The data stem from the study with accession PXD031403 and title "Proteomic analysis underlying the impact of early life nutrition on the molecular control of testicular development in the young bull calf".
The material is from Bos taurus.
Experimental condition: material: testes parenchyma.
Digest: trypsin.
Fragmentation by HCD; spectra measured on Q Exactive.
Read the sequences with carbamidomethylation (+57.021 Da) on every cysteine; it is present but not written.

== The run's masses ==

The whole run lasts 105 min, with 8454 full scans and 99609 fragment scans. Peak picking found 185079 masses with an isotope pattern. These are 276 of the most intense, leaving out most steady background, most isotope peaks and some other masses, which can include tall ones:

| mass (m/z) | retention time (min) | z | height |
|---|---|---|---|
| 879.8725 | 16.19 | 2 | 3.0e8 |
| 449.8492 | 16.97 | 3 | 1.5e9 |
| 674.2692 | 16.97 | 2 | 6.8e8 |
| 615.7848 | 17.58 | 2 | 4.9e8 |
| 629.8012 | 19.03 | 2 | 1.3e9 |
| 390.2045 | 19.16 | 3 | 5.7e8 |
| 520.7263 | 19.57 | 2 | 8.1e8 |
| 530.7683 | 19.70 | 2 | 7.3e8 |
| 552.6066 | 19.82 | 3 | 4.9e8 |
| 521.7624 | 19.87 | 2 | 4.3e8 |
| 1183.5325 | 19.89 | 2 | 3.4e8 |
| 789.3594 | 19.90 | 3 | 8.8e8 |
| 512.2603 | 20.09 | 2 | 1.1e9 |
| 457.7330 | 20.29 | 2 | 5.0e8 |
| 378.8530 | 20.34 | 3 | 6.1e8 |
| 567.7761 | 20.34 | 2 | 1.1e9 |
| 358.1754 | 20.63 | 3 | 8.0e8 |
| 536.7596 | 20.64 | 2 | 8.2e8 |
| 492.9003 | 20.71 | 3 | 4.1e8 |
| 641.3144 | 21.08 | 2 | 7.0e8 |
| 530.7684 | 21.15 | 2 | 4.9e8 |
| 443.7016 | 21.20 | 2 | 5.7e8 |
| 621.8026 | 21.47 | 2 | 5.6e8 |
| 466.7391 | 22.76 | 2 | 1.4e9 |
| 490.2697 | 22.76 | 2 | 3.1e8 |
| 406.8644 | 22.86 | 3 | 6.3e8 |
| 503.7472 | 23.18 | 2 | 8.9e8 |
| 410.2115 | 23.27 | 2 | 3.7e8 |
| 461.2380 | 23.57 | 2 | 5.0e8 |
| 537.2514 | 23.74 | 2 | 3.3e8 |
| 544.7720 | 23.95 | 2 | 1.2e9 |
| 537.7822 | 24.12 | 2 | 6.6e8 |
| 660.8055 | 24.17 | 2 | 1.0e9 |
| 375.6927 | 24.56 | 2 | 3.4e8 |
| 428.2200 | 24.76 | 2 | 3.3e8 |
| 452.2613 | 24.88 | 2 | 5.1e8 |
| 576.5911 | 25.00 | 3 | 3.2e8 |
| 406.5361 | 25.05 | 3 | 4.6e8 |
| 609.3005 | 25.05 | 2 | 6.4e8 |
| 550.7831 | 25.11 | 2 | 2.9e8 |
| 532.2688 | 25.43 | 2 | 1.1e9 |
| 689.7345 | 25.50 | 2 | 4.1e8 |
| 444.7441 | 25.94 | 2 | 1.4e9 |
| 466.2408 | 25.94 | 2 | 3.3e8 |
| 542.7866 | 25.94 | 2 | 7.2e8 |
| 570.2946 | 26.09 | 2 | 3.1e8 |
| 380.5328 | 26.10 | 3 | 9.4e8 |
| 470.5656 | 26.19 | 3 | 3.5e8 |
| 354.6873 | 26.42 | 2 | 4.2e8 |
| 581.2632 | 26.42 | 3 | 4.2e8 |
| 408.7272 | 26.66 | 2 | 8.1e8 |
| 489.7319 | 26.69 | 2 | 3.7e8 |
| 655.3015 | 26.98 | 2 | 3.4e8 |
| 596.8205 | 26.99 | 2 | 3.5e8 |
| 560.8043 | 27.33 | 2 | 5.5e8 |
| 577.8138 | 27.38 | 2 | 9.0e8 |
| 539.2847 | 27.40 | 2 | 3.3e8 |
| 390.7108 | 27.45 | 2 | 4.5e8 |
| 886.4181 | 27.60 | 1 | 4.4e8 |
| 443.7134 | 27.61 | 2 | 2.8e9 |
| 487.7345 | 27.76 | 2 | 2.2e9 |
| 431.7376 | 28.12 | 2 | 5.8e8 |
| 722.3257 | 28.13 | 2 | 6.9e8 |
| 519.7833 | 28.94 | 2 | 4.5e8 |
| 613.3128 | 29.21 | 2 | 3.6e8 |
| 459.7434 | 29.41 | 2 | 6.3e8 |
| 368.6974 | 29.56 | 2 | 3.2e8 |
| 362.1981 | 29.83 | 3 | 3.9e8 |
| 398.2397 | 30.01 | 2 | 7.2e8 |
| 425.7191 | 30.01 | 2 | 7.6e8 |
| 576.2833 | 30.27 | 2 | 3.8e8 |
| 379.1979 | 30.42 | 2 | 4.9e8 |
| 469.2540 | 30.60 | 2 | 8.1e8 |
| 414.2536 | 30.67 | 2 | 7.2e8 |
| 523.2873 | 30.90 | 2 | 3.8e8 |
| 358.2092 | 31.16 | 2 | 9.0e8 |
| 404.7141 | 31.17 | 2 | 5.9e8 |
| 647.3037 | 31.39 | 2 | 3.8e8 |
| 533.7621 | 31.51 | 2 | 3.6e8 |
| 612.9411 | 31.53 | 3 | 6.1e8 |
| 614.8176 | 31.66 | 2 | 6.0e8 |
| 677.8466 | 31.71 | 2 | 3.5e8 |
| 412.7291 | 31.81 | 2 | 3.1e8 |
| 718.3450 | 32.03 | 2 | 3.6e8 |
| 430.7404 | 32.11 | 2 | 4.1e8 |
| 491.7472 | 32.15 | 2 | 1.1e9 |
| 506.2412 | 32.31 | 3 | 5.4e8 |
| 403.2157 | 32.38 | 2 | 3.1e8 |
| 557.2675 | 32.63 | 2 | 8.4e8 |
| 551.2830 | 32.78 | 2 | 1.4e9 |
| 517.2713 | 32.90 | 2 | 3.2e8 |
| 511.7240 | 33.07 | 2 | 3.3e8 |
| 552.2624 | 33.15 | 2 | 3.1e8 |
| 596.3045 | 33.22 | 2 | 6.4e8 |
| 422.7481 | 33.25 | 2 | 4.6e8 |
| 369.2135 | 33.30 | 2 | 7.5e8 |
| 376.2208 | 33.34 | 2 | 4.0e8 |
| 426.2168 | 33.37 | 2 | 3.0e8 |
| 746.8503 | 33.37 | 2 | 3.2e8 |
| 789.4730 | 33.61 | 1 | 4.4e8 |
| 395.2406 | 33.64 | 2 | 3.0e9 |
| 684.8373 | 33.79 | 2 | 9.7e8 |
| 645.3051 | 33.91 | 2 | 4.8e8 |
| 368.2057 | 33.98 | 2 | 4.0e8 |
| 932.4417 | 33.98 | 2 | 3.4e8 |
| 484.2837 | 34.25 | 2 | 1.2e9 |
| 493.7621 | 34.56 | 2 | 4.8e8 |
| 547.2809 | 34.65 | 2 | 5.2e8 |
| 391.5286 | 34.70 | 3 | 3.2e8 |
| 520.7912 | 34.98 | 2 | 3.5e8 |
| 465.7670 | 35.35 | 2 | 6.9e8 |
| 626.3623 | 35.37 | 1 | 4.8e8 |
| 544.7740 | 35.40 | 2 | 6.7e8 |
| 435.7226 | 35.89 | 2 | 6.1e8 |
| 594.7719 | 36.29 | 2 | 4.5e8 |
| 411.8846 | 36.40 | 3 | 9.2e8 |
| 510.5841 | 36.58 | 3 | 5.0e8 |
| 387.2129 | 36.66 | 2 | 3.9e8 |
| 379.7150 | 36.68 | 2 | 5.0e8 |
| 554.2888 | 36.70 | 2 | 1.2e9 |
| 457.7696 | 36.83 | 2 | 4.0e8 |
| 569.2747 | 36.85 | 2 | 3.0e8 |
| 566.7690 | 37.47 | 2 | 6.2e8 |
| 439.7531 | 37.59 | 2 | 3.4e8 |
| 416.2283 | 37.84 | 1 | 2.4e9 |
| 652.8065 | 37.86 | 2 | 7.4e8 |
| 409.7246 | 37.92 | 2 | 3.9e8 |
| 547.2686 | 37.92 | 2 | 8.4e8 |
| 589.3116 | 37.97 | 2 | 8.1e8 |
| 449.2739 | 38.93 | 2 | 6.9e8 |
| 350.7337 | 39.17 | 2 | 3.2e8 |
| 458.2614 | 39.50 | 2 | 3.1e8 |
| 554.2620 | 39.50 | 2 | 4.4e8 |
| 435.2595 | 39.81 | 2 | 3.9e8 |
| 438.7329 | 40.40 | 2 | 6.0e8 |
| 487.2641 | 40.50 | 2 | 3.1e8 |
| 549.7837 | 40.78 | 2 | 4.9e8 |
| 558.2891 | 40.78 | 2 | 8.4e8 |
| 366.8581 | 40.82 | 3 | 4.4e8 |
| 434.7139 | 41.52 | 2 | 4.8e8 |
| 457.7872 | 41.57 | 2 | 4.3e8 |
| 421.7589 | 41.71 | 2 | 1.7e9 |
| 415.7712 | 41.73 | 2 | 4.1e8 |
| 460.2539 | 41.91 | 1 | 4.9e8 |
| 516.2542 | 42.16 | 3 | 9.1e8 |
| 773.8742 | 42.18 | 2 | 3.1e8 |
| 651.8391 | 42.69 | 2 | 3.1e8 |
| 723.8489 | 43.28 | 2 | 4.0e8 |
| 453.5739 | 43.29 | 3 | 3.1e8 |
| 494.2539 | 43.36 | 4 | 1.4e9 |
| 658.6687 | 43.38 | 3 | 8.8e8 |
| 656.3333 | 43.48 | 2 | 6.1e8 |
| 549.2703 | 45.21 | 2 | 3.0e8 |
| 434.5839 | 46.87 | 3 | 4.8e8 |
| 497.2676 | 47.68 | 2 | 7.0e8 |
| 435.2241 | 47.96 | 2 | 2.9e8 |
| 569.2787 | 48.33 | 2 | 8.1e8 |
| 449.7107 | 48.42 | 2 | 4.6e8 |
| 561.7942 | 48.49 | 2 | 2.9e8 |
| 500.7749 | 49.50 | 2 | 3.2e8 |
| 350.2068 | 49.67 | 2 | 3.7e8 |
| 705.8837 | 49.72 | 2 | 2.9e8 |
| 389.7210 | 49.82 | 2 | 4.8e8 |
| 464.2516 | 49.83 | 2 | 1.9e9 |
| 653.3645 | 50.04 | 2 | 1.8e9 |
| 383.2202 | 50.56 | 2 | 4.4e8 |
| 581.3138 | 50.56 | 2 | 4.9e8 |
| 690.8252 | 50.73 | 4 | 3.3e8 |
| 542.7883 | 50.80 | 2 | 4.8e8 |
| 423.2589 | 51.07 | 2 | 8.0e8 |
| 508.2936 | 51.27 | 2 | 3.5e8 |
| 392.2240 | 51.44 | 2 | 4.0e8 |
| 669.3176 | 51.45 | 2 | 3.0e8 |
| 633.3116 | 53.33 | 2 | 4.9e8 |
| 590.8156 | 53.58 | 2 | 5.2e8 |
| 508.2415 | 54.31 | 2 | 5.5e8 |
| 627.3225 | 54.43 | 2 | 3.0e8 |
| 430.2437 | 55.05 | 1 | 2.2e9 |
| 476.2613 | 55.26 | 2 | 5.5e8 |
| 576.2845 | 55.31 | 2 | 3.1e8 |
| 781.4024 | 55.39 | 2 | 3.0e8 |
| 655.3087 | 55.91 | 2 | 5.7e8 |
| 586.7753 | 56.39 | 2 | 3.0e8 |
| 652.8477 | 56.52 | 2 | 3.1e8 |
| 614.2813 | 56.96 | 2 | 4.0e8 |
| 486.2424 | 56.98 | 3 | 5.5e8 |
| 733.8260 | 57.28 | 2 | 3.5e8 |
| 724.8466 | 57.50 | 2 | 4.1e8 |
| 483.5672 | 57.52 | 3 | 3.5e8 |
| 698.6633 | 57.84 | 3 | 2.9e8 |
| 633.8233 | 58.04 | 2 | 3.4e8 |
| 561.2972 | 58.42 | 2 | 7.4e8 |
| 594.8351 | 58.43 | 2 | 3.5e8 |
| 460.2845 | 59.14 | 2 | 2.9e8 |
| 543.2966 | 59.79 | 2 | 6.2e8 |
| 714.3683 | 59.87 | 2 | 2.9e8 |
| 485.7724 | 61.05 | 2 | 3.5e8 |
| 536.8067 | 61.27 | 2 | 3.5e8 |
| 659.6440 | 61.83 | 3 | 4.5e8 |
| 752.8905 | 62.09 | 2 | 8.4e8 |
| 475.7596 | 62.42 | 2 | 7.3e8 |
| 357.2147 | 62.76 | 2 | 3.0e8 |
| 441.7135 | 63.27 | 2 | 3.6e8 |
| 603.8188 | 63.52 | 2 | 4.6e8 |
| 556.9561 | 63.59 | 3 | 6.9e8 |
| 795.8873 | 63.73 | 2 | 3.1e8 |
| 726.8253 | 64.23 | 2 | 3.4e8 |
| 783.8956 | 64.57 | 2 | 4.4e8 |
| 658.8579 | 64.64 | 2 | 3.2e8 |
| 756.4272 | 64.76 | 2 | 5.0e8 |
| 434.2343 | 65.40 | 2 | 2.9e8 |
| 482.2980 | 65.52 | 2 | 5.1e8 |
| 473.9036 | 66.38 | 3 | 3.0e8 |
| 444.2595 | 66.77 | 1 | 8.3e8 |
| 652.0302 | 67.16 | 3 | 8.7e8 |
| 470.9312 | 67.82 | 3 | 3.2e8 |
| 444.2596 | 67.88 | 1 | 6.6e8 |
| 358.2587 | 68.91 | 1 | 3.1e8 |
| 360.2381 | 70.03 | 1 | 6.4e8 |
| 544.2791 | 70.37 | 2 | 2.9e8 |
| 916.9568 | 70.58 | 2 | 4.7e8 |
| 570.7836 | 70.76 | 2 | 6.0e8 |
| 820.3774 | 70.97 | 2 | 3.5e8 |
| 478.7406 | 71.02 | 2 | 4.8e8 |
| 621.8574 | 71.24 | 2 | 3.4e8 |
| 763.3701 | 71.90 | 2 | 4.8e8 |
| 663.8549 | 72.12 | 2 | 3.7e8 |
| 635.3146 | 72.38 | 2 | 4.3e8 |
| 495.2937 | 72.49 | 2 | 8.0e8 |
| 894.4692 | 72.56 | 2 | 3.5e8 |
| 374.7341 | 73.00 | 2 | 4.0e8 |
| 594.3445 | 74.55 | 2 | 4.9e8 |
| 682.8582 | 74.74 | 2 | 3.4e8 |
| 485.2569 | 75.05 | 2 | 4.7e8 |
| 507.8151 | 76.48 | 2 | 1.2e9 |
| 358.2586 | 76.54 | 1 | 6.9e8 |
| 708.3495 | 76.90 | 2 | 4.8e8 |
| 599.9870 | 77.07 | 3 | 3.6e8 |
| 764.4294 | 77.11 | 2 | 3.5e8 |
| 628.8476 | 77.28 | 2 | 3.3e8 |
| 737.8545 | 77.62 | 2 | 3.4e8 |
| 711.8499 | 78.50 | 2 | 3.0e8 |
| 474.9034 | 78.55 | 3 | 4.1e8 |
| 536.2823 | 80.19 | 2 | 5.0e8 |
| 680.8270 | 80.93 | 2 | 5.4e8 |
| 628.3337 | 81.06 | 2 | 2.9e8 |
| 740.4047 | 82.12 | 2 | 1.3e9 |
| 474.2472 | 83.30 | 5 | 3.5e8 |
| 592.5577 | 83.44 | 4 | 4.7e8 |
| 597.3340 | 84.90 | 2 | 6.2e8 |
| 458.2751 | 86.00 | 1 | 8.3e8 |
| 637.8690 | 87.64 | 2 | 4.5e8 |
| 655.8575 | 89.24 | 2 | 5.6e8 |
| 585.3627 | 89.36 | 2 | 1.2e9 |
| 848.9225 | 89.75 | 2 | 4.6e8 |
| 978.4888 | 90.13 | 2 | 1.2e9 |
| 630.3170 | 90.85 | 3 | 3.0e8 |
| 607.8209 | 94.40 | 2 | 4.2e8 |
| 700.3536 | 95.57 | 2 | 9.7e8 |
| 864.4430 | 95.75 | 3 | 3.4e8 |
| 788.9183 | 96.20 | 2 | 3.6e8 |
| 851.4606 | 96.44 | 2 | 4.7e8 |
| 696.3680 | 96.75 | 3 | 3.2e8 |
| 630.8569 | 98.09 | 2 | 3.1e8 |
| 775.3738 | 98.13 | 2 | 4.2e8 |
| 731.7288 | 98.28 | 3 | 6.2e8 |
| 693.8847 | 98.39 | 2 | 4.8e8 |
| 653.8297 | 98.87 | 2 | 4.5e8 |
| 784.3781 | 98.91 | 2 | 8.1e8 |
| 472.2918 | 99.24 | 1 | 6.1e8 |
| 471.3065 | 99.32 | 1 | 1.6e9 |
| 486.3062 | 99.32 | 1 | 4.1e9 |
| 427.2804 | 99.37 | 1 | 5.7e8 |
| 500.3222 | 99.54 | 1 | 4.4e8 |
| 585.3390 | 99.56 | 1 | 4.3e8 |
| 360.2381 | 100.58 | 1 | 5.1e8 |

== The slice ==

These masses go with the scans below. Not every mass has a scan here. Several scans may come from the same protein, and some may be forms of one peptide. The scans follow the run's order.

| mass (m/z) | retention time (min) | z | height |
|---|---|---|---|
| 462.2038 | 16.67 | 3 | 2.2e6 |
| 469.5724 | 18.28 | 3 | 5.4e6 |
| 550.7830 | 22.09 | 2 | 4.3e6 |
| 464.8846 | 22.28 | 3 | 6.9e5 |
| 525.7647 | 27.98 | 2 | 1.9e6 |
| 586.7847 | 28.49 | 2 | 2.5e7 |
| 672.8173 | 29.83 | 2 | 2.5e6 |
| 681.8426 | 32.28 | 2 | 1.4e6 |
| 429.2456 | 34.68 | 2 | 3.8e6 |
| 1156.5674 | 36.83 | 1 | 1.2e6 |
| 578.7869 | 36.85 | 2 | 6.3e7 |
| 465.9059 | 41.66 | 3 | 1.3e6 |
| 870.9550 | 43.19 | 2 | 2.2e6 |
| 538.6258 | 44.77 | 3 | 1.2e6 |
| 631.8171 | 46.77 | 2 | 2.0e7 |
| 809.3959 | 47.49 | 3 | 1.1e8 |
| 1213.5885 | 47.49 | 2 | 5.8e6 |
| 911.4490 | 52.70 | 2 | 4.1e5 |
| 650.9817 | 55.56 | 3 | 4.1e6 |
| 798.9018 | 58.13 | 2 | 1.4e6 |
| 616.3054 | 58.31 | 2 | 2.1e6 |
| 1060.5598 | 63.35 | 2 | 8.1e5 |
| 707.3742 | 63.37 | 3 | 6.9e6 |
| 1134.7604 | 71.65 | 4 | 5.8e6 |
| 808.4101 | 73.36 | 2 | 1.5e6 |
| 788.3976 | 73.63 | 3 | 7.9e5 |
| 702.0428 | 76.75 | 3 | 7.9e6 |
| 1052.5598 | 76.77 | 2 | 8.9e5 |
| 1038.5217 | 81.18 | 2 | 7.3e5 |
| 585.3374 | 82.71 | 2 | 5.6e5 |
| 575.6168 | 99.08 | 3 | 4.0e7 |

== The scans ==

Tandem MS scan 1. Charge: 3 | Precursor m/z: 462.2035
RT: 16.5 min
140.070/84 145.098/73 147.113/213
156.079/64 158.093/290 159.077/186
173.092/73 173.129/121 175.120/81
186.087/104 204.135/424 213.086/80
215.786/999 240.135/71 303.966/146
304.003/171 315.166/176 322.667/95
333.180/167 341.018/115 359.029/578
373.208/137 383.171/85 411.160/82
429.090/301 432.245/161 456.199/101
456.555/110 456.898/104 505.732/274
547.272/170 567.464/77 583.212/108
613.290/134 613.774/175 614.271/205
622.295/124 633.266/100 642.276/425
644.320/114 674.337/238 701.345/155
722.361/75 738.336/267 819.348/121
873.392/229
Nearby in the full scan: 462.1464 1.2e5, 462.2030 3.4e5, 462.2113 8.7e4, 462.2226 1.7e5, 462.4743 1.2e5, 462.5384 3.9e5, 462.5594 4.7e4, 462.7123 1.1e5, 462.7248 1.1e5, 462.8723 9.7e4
Labelled peaks: 147.113: y1, 159.077: b2, 204.135: y2, 315.166: y3-H2O, 322.667: y6++, 333.180: y3, 411.160: int(GSEH), 432.245: y4, 456.199: precursor-H2O+++, 505.732: y10++, 547.272: y5, 613.774: y12++, 614.271: y12++ isotope, 633.266: y13-H2O++, 642.276: y13++, 644.320: y6, 701.345: y7, 873.392: y9
Candidates, best first:
#1 TGSEHGDGPDVEGK | secure, 99%

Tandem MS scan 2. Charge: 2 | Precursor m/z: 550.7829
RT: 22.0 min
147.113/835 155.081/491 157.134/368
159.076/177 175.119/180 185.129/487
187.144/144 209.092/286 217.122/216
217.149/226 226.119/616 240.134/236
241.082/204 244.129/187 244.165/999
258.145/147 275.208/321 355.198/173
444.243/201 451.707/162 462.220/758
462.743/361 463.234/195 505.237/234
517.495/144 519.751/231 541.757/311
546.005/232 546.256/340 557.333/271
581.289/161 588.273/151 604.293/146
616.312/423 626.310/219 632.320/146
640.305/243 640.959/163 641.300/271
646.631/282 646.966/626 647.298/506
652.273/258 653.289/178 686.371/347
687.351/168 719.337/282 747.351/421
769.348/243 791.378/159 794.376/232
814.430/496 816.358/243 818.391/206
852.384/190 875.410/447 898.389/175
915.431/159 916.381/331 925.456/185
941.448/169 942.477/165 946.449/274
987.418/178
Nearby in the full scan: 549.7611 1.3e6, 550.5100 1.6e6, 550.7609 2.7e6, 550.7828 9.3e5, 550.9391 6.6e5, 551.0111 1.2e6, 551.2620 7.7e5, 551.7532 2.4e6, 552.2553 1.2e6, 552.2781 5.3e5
Labelled peaks: 147.113: y1, 159.076: b2, 244.165: y2, 355.198: y3-H2O, 444.243: y4, 462.743: y8-H2O++, 463.234: y8-NH3++, 557.333: y5, 686.371: y6, 814.430: y7, 925.456: y8-NH3
Candidates, best first:
#1 ASQQELAEPK | secure, 99%

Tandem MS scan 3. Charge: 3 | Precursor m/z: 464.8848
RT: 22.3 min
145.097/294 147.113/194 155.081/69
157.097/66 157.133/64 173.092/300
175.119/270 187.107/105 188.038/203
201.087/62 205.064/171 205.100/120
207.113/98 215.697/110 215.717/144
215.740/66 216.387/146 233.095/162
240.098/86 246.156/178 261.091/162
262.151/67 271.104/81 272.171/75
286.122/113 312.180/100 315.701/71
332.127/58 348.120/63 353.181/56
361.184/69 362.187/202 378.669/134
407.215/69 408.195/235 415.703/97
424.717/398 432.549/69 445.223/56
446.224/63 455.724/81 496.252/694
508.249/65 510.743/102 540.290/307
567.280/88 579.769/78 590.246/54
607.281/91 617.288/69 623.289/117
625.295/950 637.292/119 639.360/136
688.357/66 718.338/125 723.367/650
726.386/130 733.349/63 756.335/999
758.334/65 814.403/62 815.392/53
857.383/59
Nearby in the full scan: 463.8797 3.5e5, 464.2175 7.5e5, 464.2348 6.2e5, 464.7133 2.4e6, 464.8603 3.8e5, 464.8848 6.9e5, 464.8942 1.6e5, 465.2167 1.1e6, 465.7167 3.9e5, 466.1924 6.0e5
Labelled peaks: 147.113: y1, 207.113: a2, 332.127: b3-H2O, 579.769: y11++, 623.289: y12++, 814.403: y7
Candidates, best first:
#1 FSDATGHTSDLNK | probable, 90%

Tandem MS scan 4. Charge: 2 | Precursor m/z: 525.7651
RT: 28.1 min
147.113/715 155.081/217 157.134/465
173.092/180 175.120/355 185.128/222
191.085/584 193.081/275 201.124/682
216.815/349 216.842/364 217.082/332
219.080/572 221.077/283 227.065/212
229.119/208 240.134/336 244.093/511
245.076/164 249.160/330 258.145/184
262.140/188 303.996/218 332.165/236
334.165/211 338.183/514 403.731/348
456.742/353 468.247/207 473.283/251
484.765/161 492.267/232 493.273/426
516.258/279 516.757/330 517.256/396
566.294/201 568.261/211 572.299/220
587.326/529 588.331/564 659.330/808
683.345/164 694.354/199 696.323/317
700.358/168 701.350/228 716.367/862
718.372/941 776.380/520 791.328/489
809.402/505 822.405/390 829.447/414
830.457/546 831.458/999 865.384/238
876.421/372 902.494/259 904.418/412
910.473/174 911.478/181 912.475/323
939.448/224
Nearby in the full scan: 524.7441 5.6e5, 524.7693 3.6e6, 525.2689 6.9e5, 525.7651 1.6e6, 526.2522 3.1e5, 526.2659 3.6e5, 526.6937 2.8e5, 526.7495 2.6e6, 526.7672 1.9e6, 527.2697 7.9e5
Labelled peaks: 175.120: y1, 201.124: a2, 229.119: b2, 338.183: y2, 516.757: precursor-H2O++, 517.256: precursor-NH3++, 566.294: y4, 694.354: y5, 696.323: b6-NH3, 822.405: y6, 876.421: b7
Candidates, best first:
#1 VEQQLDYR | secure, 99%
Looks chimeric with: M[+15.9949]ALENGGLAR/2 at m/z 524.27, with 219.080: b2, 332.165: b3, 473.283: y5, 587.326: y6, 716.367: y7

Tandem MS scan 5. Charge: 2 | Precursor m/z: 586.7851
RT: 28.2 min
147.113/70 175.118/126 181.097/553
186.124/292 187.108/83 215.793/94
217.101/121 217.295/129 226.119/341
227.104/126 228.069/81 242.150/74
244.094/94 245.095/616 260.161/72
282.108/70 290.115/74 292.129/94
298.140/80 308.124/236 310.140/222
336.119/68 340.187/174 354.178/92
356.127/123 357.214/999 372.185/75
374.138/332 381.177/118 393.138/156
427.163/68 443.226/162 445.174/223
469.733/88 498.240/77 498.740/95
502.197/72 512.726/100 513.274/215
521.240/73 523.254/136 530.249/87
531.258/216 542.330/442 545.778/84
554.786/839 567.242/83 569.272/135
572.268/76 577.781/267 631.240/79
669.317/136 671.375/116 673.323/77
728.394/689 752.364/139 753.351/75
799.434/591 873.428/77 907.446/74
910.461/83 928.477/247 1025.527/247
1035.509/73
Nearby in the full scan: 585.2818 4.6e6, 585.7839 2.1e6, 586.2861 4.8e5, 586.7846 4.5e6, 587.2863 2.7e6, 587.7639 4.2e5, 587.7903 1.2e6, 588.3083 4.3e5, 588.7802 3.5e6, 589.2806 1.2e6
Labelled peaks: 181.097: b2-CH4SO, 186.124: int(GK), 217.101: a2, 226.119: int(PQ), 227.104: int(PE), 242.150: y2-H2O, 244.094: int(GEG), 245.095: b2, 260.161: y2, 298.140: int(PEA), 310.140: b3-CH4SO, 340.187: y3-NH3, 356.127: b3-H2O, 357.214: y3, 372.185: int(GEGK), 374.138: b3, 381.177: b4-CH4SO, 427.163: b4-H2O, 445.174: b4, 502.197: b5, 512.726: b10-NH3++, 521.240: b10++, 542.330: y5, 554.786: precursor-CH4SO++, 567.242: b6-CH4SO, 577.781: precursor-H2O++, 631.240: b6, 671.375: y6, 728.394: y7, 752.364: b8-CH4SO, 799.434: y8, 910.461: y9-H2O, 928.477: y9, 1025.527: y10
Candidates, best first:
#1 M[+15.9949]PEAGEGKPQI | secure, 99%

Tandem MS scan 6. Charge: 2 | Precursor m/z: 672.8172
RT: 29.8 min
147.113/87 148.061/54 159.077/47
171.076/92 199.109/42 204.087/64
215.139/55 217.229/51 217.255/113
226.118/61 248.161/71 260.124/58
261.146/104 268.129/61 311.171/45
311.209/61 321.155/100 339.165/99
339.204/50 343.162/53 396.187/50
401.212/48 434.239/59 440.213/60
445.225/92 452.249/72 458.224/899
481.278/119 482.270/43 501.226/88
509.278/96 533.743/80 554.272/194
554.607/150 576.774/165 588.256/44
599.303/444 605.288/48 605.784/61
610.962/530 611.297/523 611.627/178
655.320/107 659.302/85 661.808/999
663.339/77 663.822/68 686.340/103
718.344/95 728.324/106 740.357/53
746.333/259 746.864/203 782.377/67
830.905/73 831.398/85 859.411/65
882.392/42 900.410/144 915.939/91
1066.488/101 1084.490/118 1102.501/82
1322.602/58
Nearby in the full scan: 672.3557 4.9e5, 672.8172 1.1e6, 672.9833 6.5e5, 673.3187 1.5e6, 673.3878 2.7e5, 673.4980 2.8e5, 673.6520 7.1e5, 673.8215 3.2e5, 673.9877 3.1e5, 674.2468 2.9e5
Labelled peaks: 148.061: y1, 226.118: b2-H2O, 261.146: y2, 339.165: int(SPGP), 343.162: int(SASP), 445.225: y4, 452.249: int(PGPSL), 501.226: b5, 533.743: b12-H2O++, 588.256: b6, 599.303: y6, 659.302: b7, 663.822: precursor-H2O++, 686.340: y7, 728.324: b8-H2O, 746.333: b8, 882.392: b10-H2O, 900.410: b10, 1066.488: b12-H2O, 1084.490: b12
Candidates, best first:
#1 KDEGASASPGPSLE | secure, 99%

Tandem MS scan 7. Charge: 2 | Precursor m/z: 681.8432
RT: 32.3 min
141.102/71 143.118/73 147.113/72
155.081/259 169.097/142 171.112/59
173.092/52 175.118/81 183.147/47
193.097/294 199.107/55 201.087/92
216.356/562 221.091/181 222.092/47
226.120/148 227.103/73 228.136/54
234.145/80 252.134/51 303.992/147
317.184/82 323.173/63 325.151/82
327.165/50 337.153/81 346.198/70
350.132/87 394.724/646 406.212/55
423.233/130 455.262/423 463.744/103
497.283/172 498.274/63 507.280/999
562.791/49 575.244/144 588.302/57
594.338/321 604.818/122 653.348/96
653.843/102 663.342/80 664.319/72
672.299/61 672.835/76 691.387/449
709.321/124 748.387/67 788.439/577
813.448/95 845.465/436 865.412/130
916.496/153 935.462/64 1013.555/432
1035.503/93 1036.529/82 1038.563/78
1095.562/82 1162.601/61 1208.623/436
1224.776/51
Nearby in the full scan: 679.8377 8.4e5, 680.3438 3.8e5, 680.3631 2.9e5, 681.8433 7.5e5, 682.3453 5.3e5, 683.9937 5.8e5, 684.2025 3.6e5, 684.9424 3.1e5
Labelled peaks: 141.102: int(PA-CO), 155.081: int(GP), 169.097: int(PA), 175.118: y1, 193.097: a2, 199.107: int(EP-CO), 221.091: b2, 226.120: int(PQ), 227.103: int(EP), 252.134: int(GPP), 323.173: int(PPQ), 346.198: y6++, 350.132: b3, 394.724: y7++, 423.233: y8++, 497.283: y4, 507.280: y10++, 562.791: y11-H2O++, 575.244: b6, 594.338: y5, 672.299: b7, 672.835: precursor-H2O++, 691.387: y6, 788.439: y7, 845.465: y8, 916.496: y9, 1013.555: y10
Candidates, best first:
#1 GYEPAGPPPPPQR | secure, 99%

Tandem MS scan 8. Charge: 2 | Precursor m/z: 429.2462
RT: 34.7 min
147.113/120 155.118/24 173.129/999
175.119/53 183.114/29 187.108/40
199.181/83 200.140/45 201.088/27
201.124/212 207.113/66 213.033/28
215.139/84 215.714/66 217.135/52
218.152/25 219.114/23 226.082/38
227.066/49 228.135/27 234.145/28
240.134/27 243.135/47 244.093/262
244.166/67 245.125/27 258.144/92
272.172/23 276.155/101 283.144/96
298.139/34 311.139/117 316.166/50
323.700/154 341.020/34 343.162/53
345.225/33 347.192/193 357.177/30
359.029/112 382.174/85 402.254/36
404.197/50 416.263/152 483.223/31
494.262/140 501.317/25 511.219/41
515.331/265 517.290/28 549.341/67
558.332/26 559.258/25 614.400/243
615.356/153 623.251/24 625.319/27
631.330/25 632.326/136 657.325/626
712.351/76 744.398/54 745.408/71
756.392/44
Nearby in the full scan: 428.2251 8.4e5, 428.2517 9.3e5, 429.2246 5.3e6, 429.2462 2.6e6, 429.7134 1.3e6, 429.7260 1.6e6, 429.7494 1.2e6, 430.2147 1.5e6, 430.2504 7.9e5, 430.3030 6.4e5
Labelled peaks: 175.119: y1, 226.082: b2-H2O, 227.066: b2-NH3, 244.093: b2, 343.162: b3, 345.225: y3, 416.263: y4, 515.331: y5, 614.400: y6
Candidates, best first:
#1 DQVVALGR | secure, 99%

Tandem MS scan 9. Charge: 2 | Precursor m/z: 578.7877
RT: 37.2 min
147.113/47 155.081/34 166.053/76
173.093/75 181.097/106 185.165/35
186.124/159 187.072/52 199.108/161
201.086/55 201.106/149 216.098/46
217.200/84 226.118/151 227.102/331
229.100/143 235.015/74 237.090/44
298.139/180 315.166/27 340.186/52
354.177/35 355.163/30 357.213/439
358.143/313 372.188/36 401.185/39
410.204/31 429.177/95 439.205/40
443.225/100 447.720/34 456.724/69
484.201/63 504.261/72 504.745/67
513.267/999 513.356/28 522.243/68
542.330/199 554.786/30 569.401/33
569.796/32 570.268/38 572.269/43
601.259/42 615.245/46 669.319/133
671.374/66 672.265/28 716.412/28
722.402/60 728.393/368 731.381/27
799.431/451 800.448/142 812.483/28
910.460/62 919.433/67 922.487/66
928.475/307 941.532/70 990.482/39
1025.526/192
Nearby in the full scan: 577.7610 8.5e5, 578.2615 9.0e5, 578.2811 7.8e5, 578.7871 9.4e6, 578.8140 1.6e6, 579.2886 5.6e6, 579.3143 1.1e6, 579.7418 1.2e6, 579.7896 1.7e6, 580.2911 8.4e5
Compared with scan 5, the neutral mass is about 15.99 Da lighter. Shared peaks include that scan's y3, y5, y6, y7, y8, y9 and y10. Moved by the same mass: scan 5's b2 to 229.100, b3 to 358.143, b4 to 429.177, b6 to 615.245.
Labelled peaks: 173.093: int(EA-CO), 186.124: int(GK), 187.072: int(GE), 199.108: int(PE-CO), 201.086: int(EA), 201.106: a2, 226.118: int(PQ), 227.102: int(PE), 229.100: b2, 298.139: int(PEA), 315.166: int(EGK), 340.186: y3-NH3, 355.163: int(PEAG), 357.213: y3, 358.143: b3, 372.188: int(GEGK), 401.185: a4, 429.177: b4, 484.201: int(PEAGE), 504.261: y10-H2O++, 513.267: y10++, 542.330: y5, 570.268: precursor-NH3++, 615.245: b6, 671.374: y6, 672.265: b7, 728.393: y7, 799.431: y8, 910.460: y9-H2O, 928.475: y9, 1025.526: y10
Candidates, best first:
#1 MPEAGEGKPQI | secure, 99%

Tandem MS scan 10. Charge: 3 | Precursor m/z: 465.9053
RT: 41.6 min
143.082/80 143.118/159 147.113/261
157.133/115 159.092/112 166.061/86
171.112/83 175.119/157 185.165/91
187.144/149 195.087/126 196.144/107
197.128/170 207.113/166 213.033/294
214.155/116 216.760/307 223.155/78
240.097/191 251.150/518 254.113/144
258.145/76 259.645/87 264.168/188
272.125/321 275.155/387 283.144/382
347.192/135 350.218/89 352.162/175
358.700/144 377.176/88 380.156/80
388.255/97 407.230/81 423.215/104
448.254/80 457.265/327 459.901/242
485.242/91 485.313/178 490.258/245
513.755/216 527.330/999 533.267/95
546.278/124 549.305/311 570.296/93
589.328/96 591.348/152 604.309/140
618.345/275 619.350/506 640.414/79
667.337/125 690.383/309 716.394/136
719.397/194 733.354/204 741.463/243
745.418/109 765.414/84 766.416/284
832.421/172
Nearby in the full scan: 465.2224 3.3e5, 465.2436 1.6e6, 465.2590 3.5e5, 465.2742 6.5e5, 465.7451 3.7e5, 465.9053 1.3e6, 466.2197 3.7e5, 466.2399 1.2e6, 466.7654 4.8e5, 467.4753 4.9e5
Labelled peaks: 147.113: y1, 159.092: imm. W, 240.097: b2-NH3, 258.145: y2-H2O, 347.192: y3, 423.215: b8-H2O++, 459.901: precursor-H2O+++, 485.242: y8++, 513.755: y9++, 533.267: y4, 546.278: b5-H2O, 570.296: y10++, 604.309: y5, 733.354: y6, 832.421: y7
Candidates, best first:
#1 QQLGHVEAWAEK | secure, 99%

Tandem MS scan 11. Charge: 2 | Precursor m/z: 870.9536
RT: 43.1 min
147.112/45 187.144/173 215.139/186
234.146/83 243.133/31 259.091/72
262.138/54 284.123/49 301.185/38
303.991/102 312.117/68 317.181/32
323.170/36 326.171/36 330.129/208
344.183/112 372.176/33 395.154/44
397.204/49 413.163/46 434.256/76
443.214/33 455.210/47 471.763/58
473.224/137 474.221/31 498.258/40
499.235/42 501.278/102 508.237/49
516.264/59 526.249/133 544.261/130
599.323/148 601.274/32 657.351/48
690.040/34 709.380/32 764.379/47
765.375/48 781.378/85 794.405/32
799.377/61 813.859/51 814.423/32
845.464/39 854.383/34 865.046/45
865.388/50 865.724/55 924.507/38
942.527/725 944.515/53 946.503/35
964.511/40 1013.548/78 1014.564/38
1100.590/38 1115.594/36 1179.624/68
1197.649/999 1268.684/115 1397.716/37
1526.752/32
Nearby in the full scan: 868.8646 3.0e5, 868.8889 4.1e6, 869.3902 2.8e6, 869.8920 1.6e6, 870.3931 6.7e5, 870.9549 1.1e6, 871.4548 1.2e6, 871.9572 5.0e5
Labelled peaks: 147.112: y1, 187.144: a2, 215.139: b2, 234.146: y2, 243.133: int(LE), 259.091: int(EE), 312.117: int(EEA-H2O), 323.170: int(PPQ), 326.171: b3-H2O, 330.129: int(EEA), 344.183: b3, 372.176: int(LEE), 434.256: y4, 443.214: int(LEEA), 455.210: b4-H2O, 471.763: y9++, 473.224: b4, 516.264: a5, 526.249: b5-H2O, 544.261: b5, 599.323: y12++, 781.378: b8-H2O, 799.377: b8, 845.464: y8, 924.507: y9-H2O, 942.527: y9, 1013.548: y10, 1100.590: y11, 1179.624: y12-H2O, 1197.649: y12, 1268.684: y13, 1397.716: y14, 1526.752: y15
Candidates, best first:
#1 TLEEAPSAPPQSVTVSK | secure, 99%

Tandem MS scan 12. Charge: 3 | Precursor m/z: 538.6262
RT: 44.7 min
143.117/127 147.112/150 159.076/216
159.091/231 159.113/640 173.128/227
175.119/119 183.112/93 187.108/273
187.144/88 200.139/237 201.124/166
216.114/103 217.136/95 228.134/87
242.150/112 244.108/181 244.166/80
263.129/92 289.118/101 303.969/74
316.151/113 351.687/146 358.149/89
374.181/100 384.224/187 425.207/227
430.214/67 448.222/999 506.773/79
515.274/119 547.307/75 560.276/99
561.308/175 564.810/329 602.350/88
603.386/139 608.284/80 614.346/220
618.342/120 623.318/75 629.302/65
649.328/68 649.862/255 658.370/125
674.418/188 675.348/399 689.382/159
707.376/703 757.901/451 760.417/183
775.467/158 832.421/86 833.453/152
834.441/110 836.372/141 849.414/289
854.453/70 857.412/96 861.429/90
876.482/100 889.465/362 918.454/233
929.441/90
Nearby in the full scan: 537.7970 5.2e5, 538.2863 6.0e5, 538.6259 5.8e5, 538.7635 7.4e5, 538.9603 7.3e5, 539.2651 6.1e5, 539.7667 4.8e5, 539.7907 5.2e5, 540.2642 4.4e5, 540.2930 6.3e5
Labelled peaks: 173.128: a2, 175.119: y1, 183.112: b2-H2O, 201.124: b2, 316.151: b3, 351.687: y6++, 515.274: y9++, 564.810: y10++, 614.346: y11++, 649.862: y12++, 707.376: y13++, 757.901: y14++
Candidates, best first:
#1 VTDAVVLVDREQGGR | secure, 99%
Looks chimeric with: SVEAAAELSAK/2 at m/z 538.29, with 147.112: y1, 187.108: b2, 547.307: y5, 618.342: y6, 689.382: y7, 760.417: y8, 889.465: y9

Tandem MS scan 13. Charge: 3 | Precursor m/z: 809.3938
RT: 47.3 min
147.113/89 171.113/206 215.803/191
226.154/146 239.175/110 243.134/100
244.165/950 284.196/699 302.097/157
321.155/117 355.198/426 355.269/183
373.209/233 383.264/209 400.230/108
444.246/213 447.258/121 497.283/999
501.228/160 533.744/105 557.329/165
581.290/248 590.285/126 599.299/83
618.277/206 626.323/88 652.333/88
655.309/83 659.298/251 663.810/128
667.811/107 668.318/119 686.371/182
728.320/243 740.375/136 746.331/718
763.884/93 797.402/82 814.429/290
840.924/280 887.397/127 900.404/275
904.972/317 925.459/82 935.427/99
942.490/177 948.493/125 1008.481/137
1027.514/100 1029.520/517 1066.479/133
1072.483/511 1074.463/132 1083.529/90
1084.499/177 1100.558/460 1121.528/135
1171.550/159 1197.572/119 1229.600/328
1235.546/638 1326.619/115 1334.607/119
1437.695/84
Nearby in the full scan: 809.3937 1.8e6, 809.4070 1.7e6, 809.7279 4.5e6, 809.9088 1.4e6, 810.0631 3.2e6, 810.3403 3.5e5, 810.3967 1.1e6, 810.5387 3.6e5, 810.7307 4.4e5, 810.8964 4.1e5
Relative to scan 6, the neutral mass is about 1081.54 Da heavier. The peaks in common include scan 6's b5, b7, b8, b10 and b12. Moved by the same mass: scan 6's y1 to 1229.600 (y11 here).
Labelled peaks: 147.113: y1, 226.154: y2-H2O, 243.134: int(LE), 244.165: y2, 302.097: int(DEG), 355.198: y3-H2O, 373.209: y3, 444.246: y4, 501.228: b5, 533.744: b12-H2O++, 557.329: y5, 581.290: int(PGPSLE), 590.285: b13-H2O++, 659.298: b7, 663.810: b14++, 686.371: y6, 728.320: b8-H2O, 746.331: b8, 763.884: y14++, 797.402: y7-NH3, 814.429: y7, 840.924: y16++, 900.404: b10, 925.459: y8-NH3, 935.427: b19++, 942.490: y8, 1027.514: y21++, 1029.520: y9, 1066.479: b12-H2O, 1083.529: y10-NH3, 1084.499: b12, 1100.558: y10, 1197.572: b13, 1229.600: y11, 1326.619: b14
Candidates, best first:
#1 KDEGASASPGPSLEASQQELAEPK | secure, 99%
Looks chimeric with: VALVYGQM[+15.9949]NEPPGAR/2 at m/z 809.41, with 171.113: b2, 284.196: b3, 383.264: b4, 400.230: y4, 497.283: y5, 626.323: y6, 1072.483: y10, 1121.528: b10, 1235.546: y11, 1334.607: y12

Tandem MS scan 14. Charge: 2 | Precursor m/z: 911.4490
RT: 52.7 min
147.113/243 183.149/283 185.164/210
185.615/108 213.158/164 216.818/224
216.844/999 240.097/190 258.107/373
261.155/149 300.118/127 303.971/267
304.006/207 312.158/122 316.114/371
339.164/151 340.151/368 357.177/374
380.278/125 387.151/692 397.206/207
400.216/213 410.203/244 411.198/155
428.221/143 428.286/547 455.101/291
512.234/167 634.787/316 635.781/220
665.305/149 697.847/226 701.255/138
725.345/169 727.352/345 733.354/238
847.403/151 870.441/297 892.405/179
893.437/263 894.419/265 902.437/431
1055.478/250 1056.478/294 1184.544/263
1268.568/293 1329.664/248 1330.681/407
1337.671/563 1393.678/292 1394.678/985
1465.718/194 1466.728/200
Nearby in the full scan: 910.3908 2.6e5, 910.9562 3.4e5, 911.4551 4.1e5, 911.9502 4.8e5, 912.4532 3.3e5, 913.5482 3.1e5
Labelled peaks: 147.113: y1, 240.097: b2-H2O, 258.107: b2, 261.155: y2, 339.164: b3-H2O, 340.151: b3-NH3, 357.177: b3, 397.206: int(EVAP), 410.203: b4-H2O, 428.221: b4, 665.305: y5, 892.405: y7, 902.437: precursor-NH3++, 1055.478: y8, 1056.478: y8 isotope, 1393.678: y11, 1394.678: y11 isotope
Candidates, best first:
#1 QEVAPIQYNIM[+15.9949]EQNK with an M+1 precursor | uncertain, 50%
#2 QEVAPIQ[+0.9840]YNIM[+15.9949]EQNK | uncertain, 40%
#3 QEVAPIQYN[+0.9840]IM[+15.9949]EQNK | outside chance, 5%

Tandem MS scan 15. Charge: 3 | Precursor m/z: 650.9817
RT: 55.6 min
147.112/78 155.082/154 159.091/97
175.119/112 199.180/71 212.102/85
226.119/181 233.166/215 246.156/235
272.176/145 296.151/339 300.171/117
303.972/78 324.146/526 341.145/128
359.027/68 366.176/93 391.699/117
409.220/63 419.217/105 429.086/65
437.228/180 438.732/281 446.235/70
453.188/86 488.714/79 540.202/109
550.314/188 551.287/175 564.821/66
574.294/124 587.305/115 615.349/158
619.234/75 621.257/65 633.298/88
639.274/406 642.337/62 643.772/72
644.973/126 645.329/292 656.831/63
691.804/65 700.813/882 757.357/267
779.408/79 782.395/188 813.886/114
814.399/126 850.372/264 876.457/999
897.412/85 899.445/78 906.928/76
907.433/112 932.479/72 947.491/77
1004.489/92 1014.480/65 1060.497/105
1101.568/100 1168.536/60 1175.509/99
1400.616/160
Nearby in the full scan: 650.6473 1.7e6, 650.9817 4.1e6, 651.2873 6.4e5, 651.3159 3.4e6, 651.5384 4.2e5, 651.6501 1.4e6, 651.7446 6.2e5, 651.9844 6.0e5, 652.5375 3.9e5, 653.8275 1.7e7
Labelled peaks: 175.119: y1, 212.102: int(PGG), 226.119: int(PGA), 341.145: int(PEN), 366.176: int(PGGPG), 438.732: y7++, 540.202: b5, 551.287: y10++, 621.257: b6-H2O, 639.274: b6, 644.973: precursor-H2O+++, 656.831: y13++, 779.408: y6, 850.372: b9, 876.457: y7, 947.491: y8, 1101.568: y10
Candidates, best first:
#1 SHEADVPGGPGAPENLTFR | probable, 90%
Looks chimeric with: HWILPQDYDHAQAEAR/3 at m/z 650.65, with 246.156: y2, 324.146: b2, 437.228: b3, 446.235: y4, 550.314: b4, 574.294: y5, 645.329: y6, 782.395: y7, 897.412: y8, 1168.536: b9, 1175.509: y10, 1400.616: y12

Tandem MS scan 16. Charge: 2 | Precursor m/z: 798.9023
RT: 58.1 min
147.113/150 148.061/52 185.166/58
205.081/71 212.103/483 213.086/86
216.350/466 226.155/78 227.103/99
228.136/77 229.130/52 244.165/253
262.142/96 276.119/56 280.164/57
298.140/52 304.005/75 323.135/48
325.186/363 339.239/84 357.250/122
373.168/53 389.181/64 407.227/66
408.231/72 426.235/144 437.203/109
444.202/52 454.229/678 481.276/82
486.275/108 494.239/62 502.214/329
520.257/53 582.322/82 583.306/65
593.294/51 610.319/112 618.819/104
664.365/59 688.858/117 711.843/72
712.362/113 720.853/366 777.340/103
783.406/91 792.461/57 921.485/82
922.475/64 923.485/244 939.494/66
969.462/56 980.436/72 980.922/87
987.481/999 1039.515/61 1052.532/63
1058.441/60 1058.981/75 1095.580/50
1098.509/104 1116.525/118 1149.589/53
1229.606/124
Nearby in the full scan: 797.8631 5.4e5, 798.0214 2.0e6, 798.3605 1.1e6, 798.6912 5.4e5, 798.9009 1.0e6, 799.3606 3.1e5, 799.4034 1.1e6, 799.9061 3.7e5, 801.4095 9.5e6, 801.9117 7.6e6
Labelled peaks: 148.061: y1, 205.081: y2, 226.155: a3, 276.119: y3, 298.140: int(PEA), 325.186: int(PNL), 339.239: int(PIK), 389.181: y7++, 437.203: y8-NH3++, 454.229: int(PNLE), 481.276: b5, 486.275: int(PIKM[+15.9949]), 494.239: y9++, 502.214: y5, 582.322: a6, 593.294: b6-NH3, 610.319: b6, 664.365: int(PNLEPI), 688.858: y13-CH4SO++, 711.843: y13-H2O++, 720.853: y13++, 777.340: y7, 923.485: y9-CH4SO, 969.462: y9-H2O, 987.481: y9, 1095.580: b10, 1098.509: y10-H2O, 1116.525: y10, 1229.606: y11
Candidates, best first:
#1 GVPNLEPIKM[+15.9949]PEAGE | probable, 95%

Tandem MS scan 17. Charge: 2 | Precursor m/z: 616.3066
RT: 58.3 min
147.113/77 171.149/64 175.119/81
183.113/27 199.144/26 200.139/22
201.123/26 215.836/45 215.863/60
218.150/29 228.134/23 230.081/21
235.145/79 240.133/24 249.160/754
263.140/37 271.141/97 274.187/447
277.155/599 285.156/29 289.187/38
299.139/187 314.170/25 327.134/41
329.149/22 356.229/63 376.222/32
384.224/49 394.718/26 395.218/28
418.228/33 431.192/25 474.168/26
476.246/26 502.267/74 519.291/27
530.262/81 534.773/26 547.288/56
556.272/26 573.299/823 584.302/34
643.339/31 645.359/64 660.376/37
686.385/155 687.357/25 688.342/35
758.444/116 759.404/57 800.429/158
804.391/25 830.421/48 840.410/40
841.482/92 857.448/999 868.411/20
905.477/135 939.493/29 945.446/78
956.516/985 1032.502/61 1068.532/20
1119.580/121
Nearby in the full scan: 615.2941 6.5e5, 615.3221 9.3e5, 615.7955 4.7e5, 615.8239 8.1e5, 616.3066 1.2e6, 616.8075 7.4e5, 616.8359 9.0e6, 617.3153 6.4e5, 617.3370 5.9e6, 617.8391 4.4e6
Labelled peaks: 147.113: y1, 200.139: y2-H2O, 201.123: y2-NH3, 218.150: y2, 289.187: y3, 299.139: a2, 327.134: b2, 418.228: y4, 474.168: b3, 534.773: y9++, 584.302: precursor-CH4SO++, 645.359: y6, 758.444: y7, 841.482: y8-CH4SO, 905.477: y8, 1068.532: y9
Candidates, best first:
#1 YYM[+15.9949]LNIEAAK | probable, 90%
Looks chimeric with: IYVGNLPSDVR/2 at m/z 616.84, with 175.119: y1, 274.187: y2, 277.155: b2, 376.222: b3, 476.246: y4, 547.288: b5, 573.299: y5, 660.376: b6, 686.385: y6, 800.429: y7, 857.448: y8, 956.516: y9, 1119.580: y10

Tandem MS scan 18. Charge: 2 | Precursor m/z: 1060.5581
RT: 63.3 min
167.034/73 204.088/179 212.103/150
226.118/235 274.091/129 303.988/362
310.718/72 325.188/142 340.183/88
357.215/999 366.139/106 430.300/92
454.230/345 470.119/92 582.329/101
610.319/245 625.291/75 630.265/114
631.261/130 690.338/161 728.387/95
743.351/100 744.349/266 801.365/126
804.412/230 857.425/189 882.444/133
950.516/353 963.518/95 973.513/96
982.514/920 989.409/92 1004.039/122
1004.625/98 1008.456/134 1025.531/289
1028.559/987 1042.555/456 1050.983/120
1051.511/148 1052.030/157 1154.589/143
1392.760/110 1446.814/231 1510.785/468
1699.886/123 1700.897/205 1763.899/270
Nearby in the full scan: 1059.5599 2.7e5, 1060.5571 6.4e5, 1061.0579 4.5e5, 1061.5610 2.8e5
Against scan 16, the neutral mass is about 523.31 Da heavier. Recurring here: scan 16's b6. Moved by the same mass, divided by the ion's charge: scan 16's y2 to 728.387 (y7 here), y5 to 1025.531 (y10 here), y9 to 1510.785 (y14 here), y13++ to 982.514 (y18++ here).
Labelled peaks: 325.188: int(PNL), 340.183: y3-NH3, 357.215: y3, 454.230: int(PNLE), 582.329: a6, 610.319: b6, 690.338: b7-NH3, 728.387: y7, 882.444: b17++, 950.516: y18-CH4SO++, 973.513: y18-H2O++, 982.514: y18++, 1025.531: y10, 1028.559: precursor-CH4SO++, 1052.030: precursor-NH3++, 1510.785: y14, 1763.899: b17
Candidates, best first:
#1 GVPNLEPIKM[+15.9949]PEAGEGKPQI | probable, 90%

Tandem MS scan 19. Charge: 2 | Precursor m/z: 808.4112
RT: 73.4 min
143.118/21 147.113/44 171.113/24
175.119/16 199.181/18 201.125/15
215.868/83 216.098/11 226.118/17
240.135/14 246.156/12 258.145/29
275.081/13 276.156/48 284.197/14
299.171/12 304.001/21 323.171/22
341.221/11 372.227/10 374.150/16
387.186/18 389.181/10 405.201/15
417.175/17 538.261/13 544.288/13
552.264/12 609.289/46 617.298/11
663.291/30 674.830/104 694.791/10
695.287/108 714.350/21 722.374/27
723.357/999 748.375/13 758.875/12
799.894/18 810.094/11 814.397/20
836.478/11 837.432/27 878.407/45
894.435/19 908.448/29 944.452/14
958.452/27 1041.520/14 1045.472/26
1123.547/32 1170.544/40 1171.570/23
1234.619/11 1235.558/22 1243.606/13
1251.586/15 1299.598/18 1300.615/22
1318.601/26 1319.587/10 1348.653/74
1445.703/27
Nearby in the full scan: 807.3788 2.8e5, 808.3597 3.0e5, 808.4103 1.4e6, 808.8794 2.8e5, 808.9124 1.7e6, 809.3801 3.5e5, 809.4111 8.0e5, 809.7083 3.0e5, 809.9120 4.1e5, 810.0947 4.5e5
Labelled peaks: 143.118: a2, 147.113: y1, 171.113: b2, 216.098: int(QS), 226.118: int(PQ), 258.145: y2-H2O, 276.156: y2, 323.171: int(PPQ), 387.186: y3-H2O, 405.201: y3, 538.261: int(PPQSQ), 552.264: y4, 609.289: y5, 617.298: y10-H2O++, 674.830: y11++, 714.350: y12-H2O++, 722.374: y6, 723.357: y12++, 758.875: y13++, 799.894: precursor-NH3++, 894.435: b8, 908.448: y7, 1123.547: y9, 1251.586: y10, 1348.653: y11, 1445.703: y12
Candidates, best first:
#1 VAPPQSQWLGFEEK | secure, 99%

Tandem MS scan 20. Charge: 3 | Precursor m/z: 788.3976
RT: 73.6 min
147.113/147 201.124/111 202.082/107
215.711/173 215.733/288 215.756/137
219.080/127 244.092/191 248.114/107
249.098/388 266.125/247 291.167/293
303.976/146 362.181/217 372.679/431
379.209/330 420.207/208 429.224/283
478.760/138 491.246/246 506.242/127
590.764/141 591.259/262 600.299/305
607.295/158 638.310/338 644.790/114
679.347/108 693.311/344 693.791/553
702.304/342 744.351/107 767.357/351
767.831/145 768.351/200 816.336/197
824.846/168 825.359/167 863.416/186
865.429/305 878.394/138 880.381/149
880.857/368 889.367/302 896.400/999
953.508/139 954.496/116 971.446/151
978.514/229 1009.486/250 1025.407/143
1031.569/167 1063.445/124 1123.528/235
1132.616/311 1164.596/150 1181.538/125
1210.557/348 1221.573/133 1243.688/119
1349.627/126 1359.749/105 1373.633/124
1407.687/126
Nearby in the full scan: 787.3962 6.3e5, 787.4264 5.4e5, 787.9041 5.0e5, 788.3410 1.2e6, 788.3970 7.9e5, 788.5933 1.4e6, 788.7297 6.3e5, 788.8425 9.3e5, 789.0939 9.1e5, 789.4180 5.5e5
Labelled peaks: 147.113: y1, 248.114: b2-H2O, 249.098: b2-NH3, 266.125: b2, 372.679: b6++, 429.224: b7++, 478.760: b8++, 600.299: b10++, 607.295: b5, 638.310: y11-H2O++, 744.351: b6, 865.429: y8, 978.514: y9, 1164.596: y10, 1407.687: y12
Candidates, best first:
#1 HQNNIHLVNEWITNDISSTK | probable, 90%
Looks chimeric with: QHLPADHSAAMEDMNEYSNIEEFAEGSK/4 at m/z 788.34, with 291.167: y3, 379.209: b3, 420.207: y4, 491.246: y5, 767.357: y7, 896.400: y8, 1009.486: y9, 1123.528: y10, 1210.557: y11

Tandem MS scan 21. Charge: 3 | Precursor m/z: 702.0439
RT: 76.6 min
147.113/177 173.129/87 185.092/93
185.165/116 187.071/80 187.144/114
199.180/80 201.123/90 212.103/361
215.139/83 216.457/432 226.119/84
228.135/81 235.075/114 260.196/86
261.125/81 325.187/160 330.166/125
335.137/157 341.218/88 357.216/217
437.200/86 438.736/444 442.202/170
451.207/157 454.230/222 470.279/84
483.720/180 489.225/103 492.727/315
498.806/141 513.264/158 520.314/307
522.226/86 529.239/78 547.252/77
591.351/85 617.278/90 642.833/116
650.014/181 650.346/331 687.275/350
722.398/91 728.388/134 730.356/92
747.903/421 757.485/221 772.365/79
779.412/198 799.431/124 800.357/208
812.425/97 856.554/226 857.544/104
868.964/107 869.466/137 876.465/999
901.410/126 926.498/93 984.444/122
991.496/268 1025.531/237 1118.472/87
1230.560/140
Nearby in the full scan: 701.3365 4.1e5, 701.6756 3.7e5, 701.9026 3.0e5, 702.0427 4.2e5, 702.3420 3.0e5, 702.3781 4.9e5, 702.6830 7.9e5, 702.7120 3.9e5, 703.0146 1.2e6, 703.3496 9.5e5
Against scan 18, this peptide measures about 15.99 Da lighter. The peaks in common include scan 18's y3, y7 and y10.
Labelled peaks: 357.216: y3, 513.264: y10++, 642.833: y12++, 650.014: y18+++, 650.346: y18+++ isotope, 728.388: y7, 747.903: y14++, 799.431: y8, 812.425: y15++, 868.964: y16++, 869.466: y16++ isotope, 1025.531: y10
Candidates, best first:
#1 GVPNLEPIKMPEAGEGKPQI | probable, 90%

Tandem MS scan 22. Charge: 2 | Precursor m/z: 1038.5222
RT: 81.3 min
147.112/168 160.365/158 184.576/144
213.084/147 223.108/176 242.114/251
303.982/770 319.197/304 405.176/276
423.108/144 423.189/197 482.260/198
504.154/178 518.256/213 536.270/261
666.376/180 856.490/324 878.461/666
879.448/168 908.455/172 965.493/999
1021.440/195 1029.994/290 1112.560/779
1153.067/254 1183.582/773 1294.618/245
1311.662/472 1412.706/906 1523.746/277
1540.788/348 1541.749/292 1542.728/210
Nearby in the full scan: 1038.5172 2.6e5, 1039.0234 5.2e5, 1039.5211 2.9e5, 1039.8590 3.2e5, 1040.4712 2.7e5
Labelled peaks: 147.112: y1, 242.114: b3-H2O, 319.197: y3, 405.176: b4-H2O, 423.189: b4, 482.260: y4, 518.256: b5-H2O, 536.270: b5, 666.376: y6, 878.461: y8, 965.493: y9, 1029.994: precursor-NH3++, 1112.560: y10, 1183.582: y11, 1294.618: y12-NH3, 1311.662: y12, 1412.706: y13, 1523.746: y14-NH3
Candidates, best first:
#1 TASYLQTQAFSPDALYTAK | secure, 99%

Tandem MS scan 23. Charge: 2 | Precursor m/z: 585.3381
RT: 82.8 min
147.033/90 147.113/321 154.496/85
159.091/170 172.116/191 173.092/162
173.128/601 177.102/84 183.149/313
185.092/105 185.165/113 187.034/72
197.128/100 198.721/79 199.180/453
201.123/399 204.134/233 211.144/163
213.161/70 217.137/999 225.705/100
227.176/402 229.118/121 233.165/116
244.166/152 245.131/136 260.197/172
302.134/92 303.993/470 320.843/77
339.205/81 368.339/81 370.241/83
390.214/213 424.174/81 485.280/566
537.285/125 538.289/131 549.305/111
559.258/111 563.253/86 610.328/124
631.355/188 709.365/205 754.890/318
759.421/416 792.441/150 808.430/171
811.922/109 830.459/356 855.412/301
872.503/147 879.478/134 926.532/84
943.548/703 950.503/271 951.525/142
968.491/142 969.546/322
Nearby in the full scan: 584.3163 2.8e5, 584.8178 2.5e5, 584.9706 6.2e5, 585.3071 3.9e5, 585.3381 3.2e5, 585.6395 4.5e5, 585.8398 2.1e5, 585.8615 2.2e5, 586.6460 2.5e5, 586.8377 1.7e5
Labelled peaks: 147.113: y1, 159.091: imm. W, 173.128: a2, 201.123: b2, 260.197: y2, 339.205: int(PLQ), 485.280: y9++, 631.355: y6, 759.421: y7, 872.503: y8, 969.546: y9
Candidates, best first:
#1 SLPLQWAGGLK | secure, 99%

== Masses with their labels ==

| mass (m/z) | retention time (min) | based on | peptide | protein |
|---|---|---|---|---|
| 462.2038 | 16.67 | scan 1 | TGSEHGDGPDVEGK | GAGE domain-containing protein (A0A3Q1MN52) |
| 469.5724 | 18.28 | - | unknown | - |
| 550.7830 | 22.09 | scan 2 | ASQQELAEPK | GAGE domain-containing protein (A0A3Q1MN52) |
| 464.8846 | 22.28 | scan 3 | FSDATGHTSDLNK | PI4KA |
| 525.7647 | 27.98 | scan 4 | VEQQLDYR | AFDN |
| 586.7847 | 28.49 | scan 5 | M[+15.9949]PEAGEGKPQI | GAGE domain-containing protein (A0A3Q1MN52) |
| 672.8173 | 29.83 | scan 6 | KDEGASASPGPSLE | GAGE domain-containing protein (A0A3Q1MN52) |
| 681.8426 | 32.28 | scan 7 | GYEPAGPPPPPQR | AFDN |
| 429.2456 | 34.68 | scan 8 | DQVVALGR | ROBO1 |
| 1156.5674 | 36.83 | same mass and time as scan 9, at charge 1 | MPEAGEGKPQI | GAGE domain-containing protein (A0A3Q1MN52) |
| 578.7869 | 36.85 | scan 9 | MPEAGEGKPQI | GAGE domain-containing protein (A0A3Q1MN52) |
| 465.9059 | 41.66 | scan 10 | QQLGHVEAWAEK | AFDN |
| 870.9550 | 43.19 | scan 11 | TLEEAPSAPPQSVTVSK | ROBO1 |
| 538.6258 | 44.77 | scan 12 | VTDAVVLVDREQGGR | UMPS |
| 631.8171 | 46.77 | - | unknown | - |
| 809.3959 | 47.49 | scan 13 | KDEGASASPGPSLEASQQELAEPK | GAGE domain-containing protein (A0A3Q1MN52) |
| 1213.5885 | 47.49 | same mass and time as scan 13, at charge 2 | KDEGASASPGPSLEASQQELAEPK | GAGE domain-containing protein (A0A3Q1MN52) |
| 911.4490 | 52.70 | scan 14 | QEVAPIQYNIM[+15.9949]EQNK with an M+1 precursor (uncertain) | ROBO1 |
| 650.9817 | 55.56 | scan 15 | SHEADVPGGPGAPENLTFR | AFDN |
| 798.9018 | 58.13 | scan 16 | GVPNLEPIKM[+15.9949]PEAGE | GAGE domain-containing protein (A0A3Q1MN52) |
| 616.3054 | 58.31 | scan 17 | YYM[+15.9949]LNIEAAK | SNX5 |
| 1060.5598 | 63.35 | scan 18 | GVPNLEPIKM[+15.9949]PEAGEGKPQI | GAGE domain-containing protein (A0A3Q1MN52) |
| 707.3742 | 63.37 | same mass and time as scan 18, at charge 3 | GVPNLEPIKM[+15.9949]PEAGEGKPQI | GAGE domain-containing protein (A0A3Q1MN52) |
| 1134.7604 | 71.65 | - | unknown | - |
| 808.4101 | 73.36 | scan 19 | VAPPQSQWLGFEEK | AFDN |
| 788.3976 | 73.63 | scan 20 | HQNNIHLVNEWITNDISSTK | NMNAT1 |
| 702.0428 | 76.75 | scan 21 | GVPNLEPIKMPEAGEGKPQI | GAGE domain-containing protein (A0A3Q1MN52) |
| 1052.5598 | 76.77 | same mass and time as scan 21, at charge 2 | GVPNLEPIKMPEAGEGKPQI | GAGE domain-containing protein (A0A3Q1MN52) |
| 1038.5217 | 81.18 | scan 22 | TASYLQTQAFSPDALYTAK | AFDN |
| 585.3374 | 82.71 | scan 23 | SLPLQWAGGLK | NOP14 |
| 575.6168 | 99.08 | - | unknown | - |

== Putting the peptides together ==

- Scans 1, 2, 5, 6, 9, 13, 16, 18 and 21: 7 peptides of GAGE domain-containing protein (LOC100848555, A0A3Q1MN52). These scans cover residues 53-110 of its 110 residues.
- Scans 4, 7, 10, 15, 19 and 22: 6 peptides of Afadin (AFDN, A0A3Q1M9W3). These scans cover residues 564-571, 814-825, 1235-1248, 1653-1684 and 1786-1804 of its 1836 residues.
- Scans 8, 11 and 14: 3 peptides of Roundabout guidance receptor 1 (ROBO1, A0AAA9SYD9). These scans cover residues 362-369, 773-789 and 1110-1124 of its 1653 residues.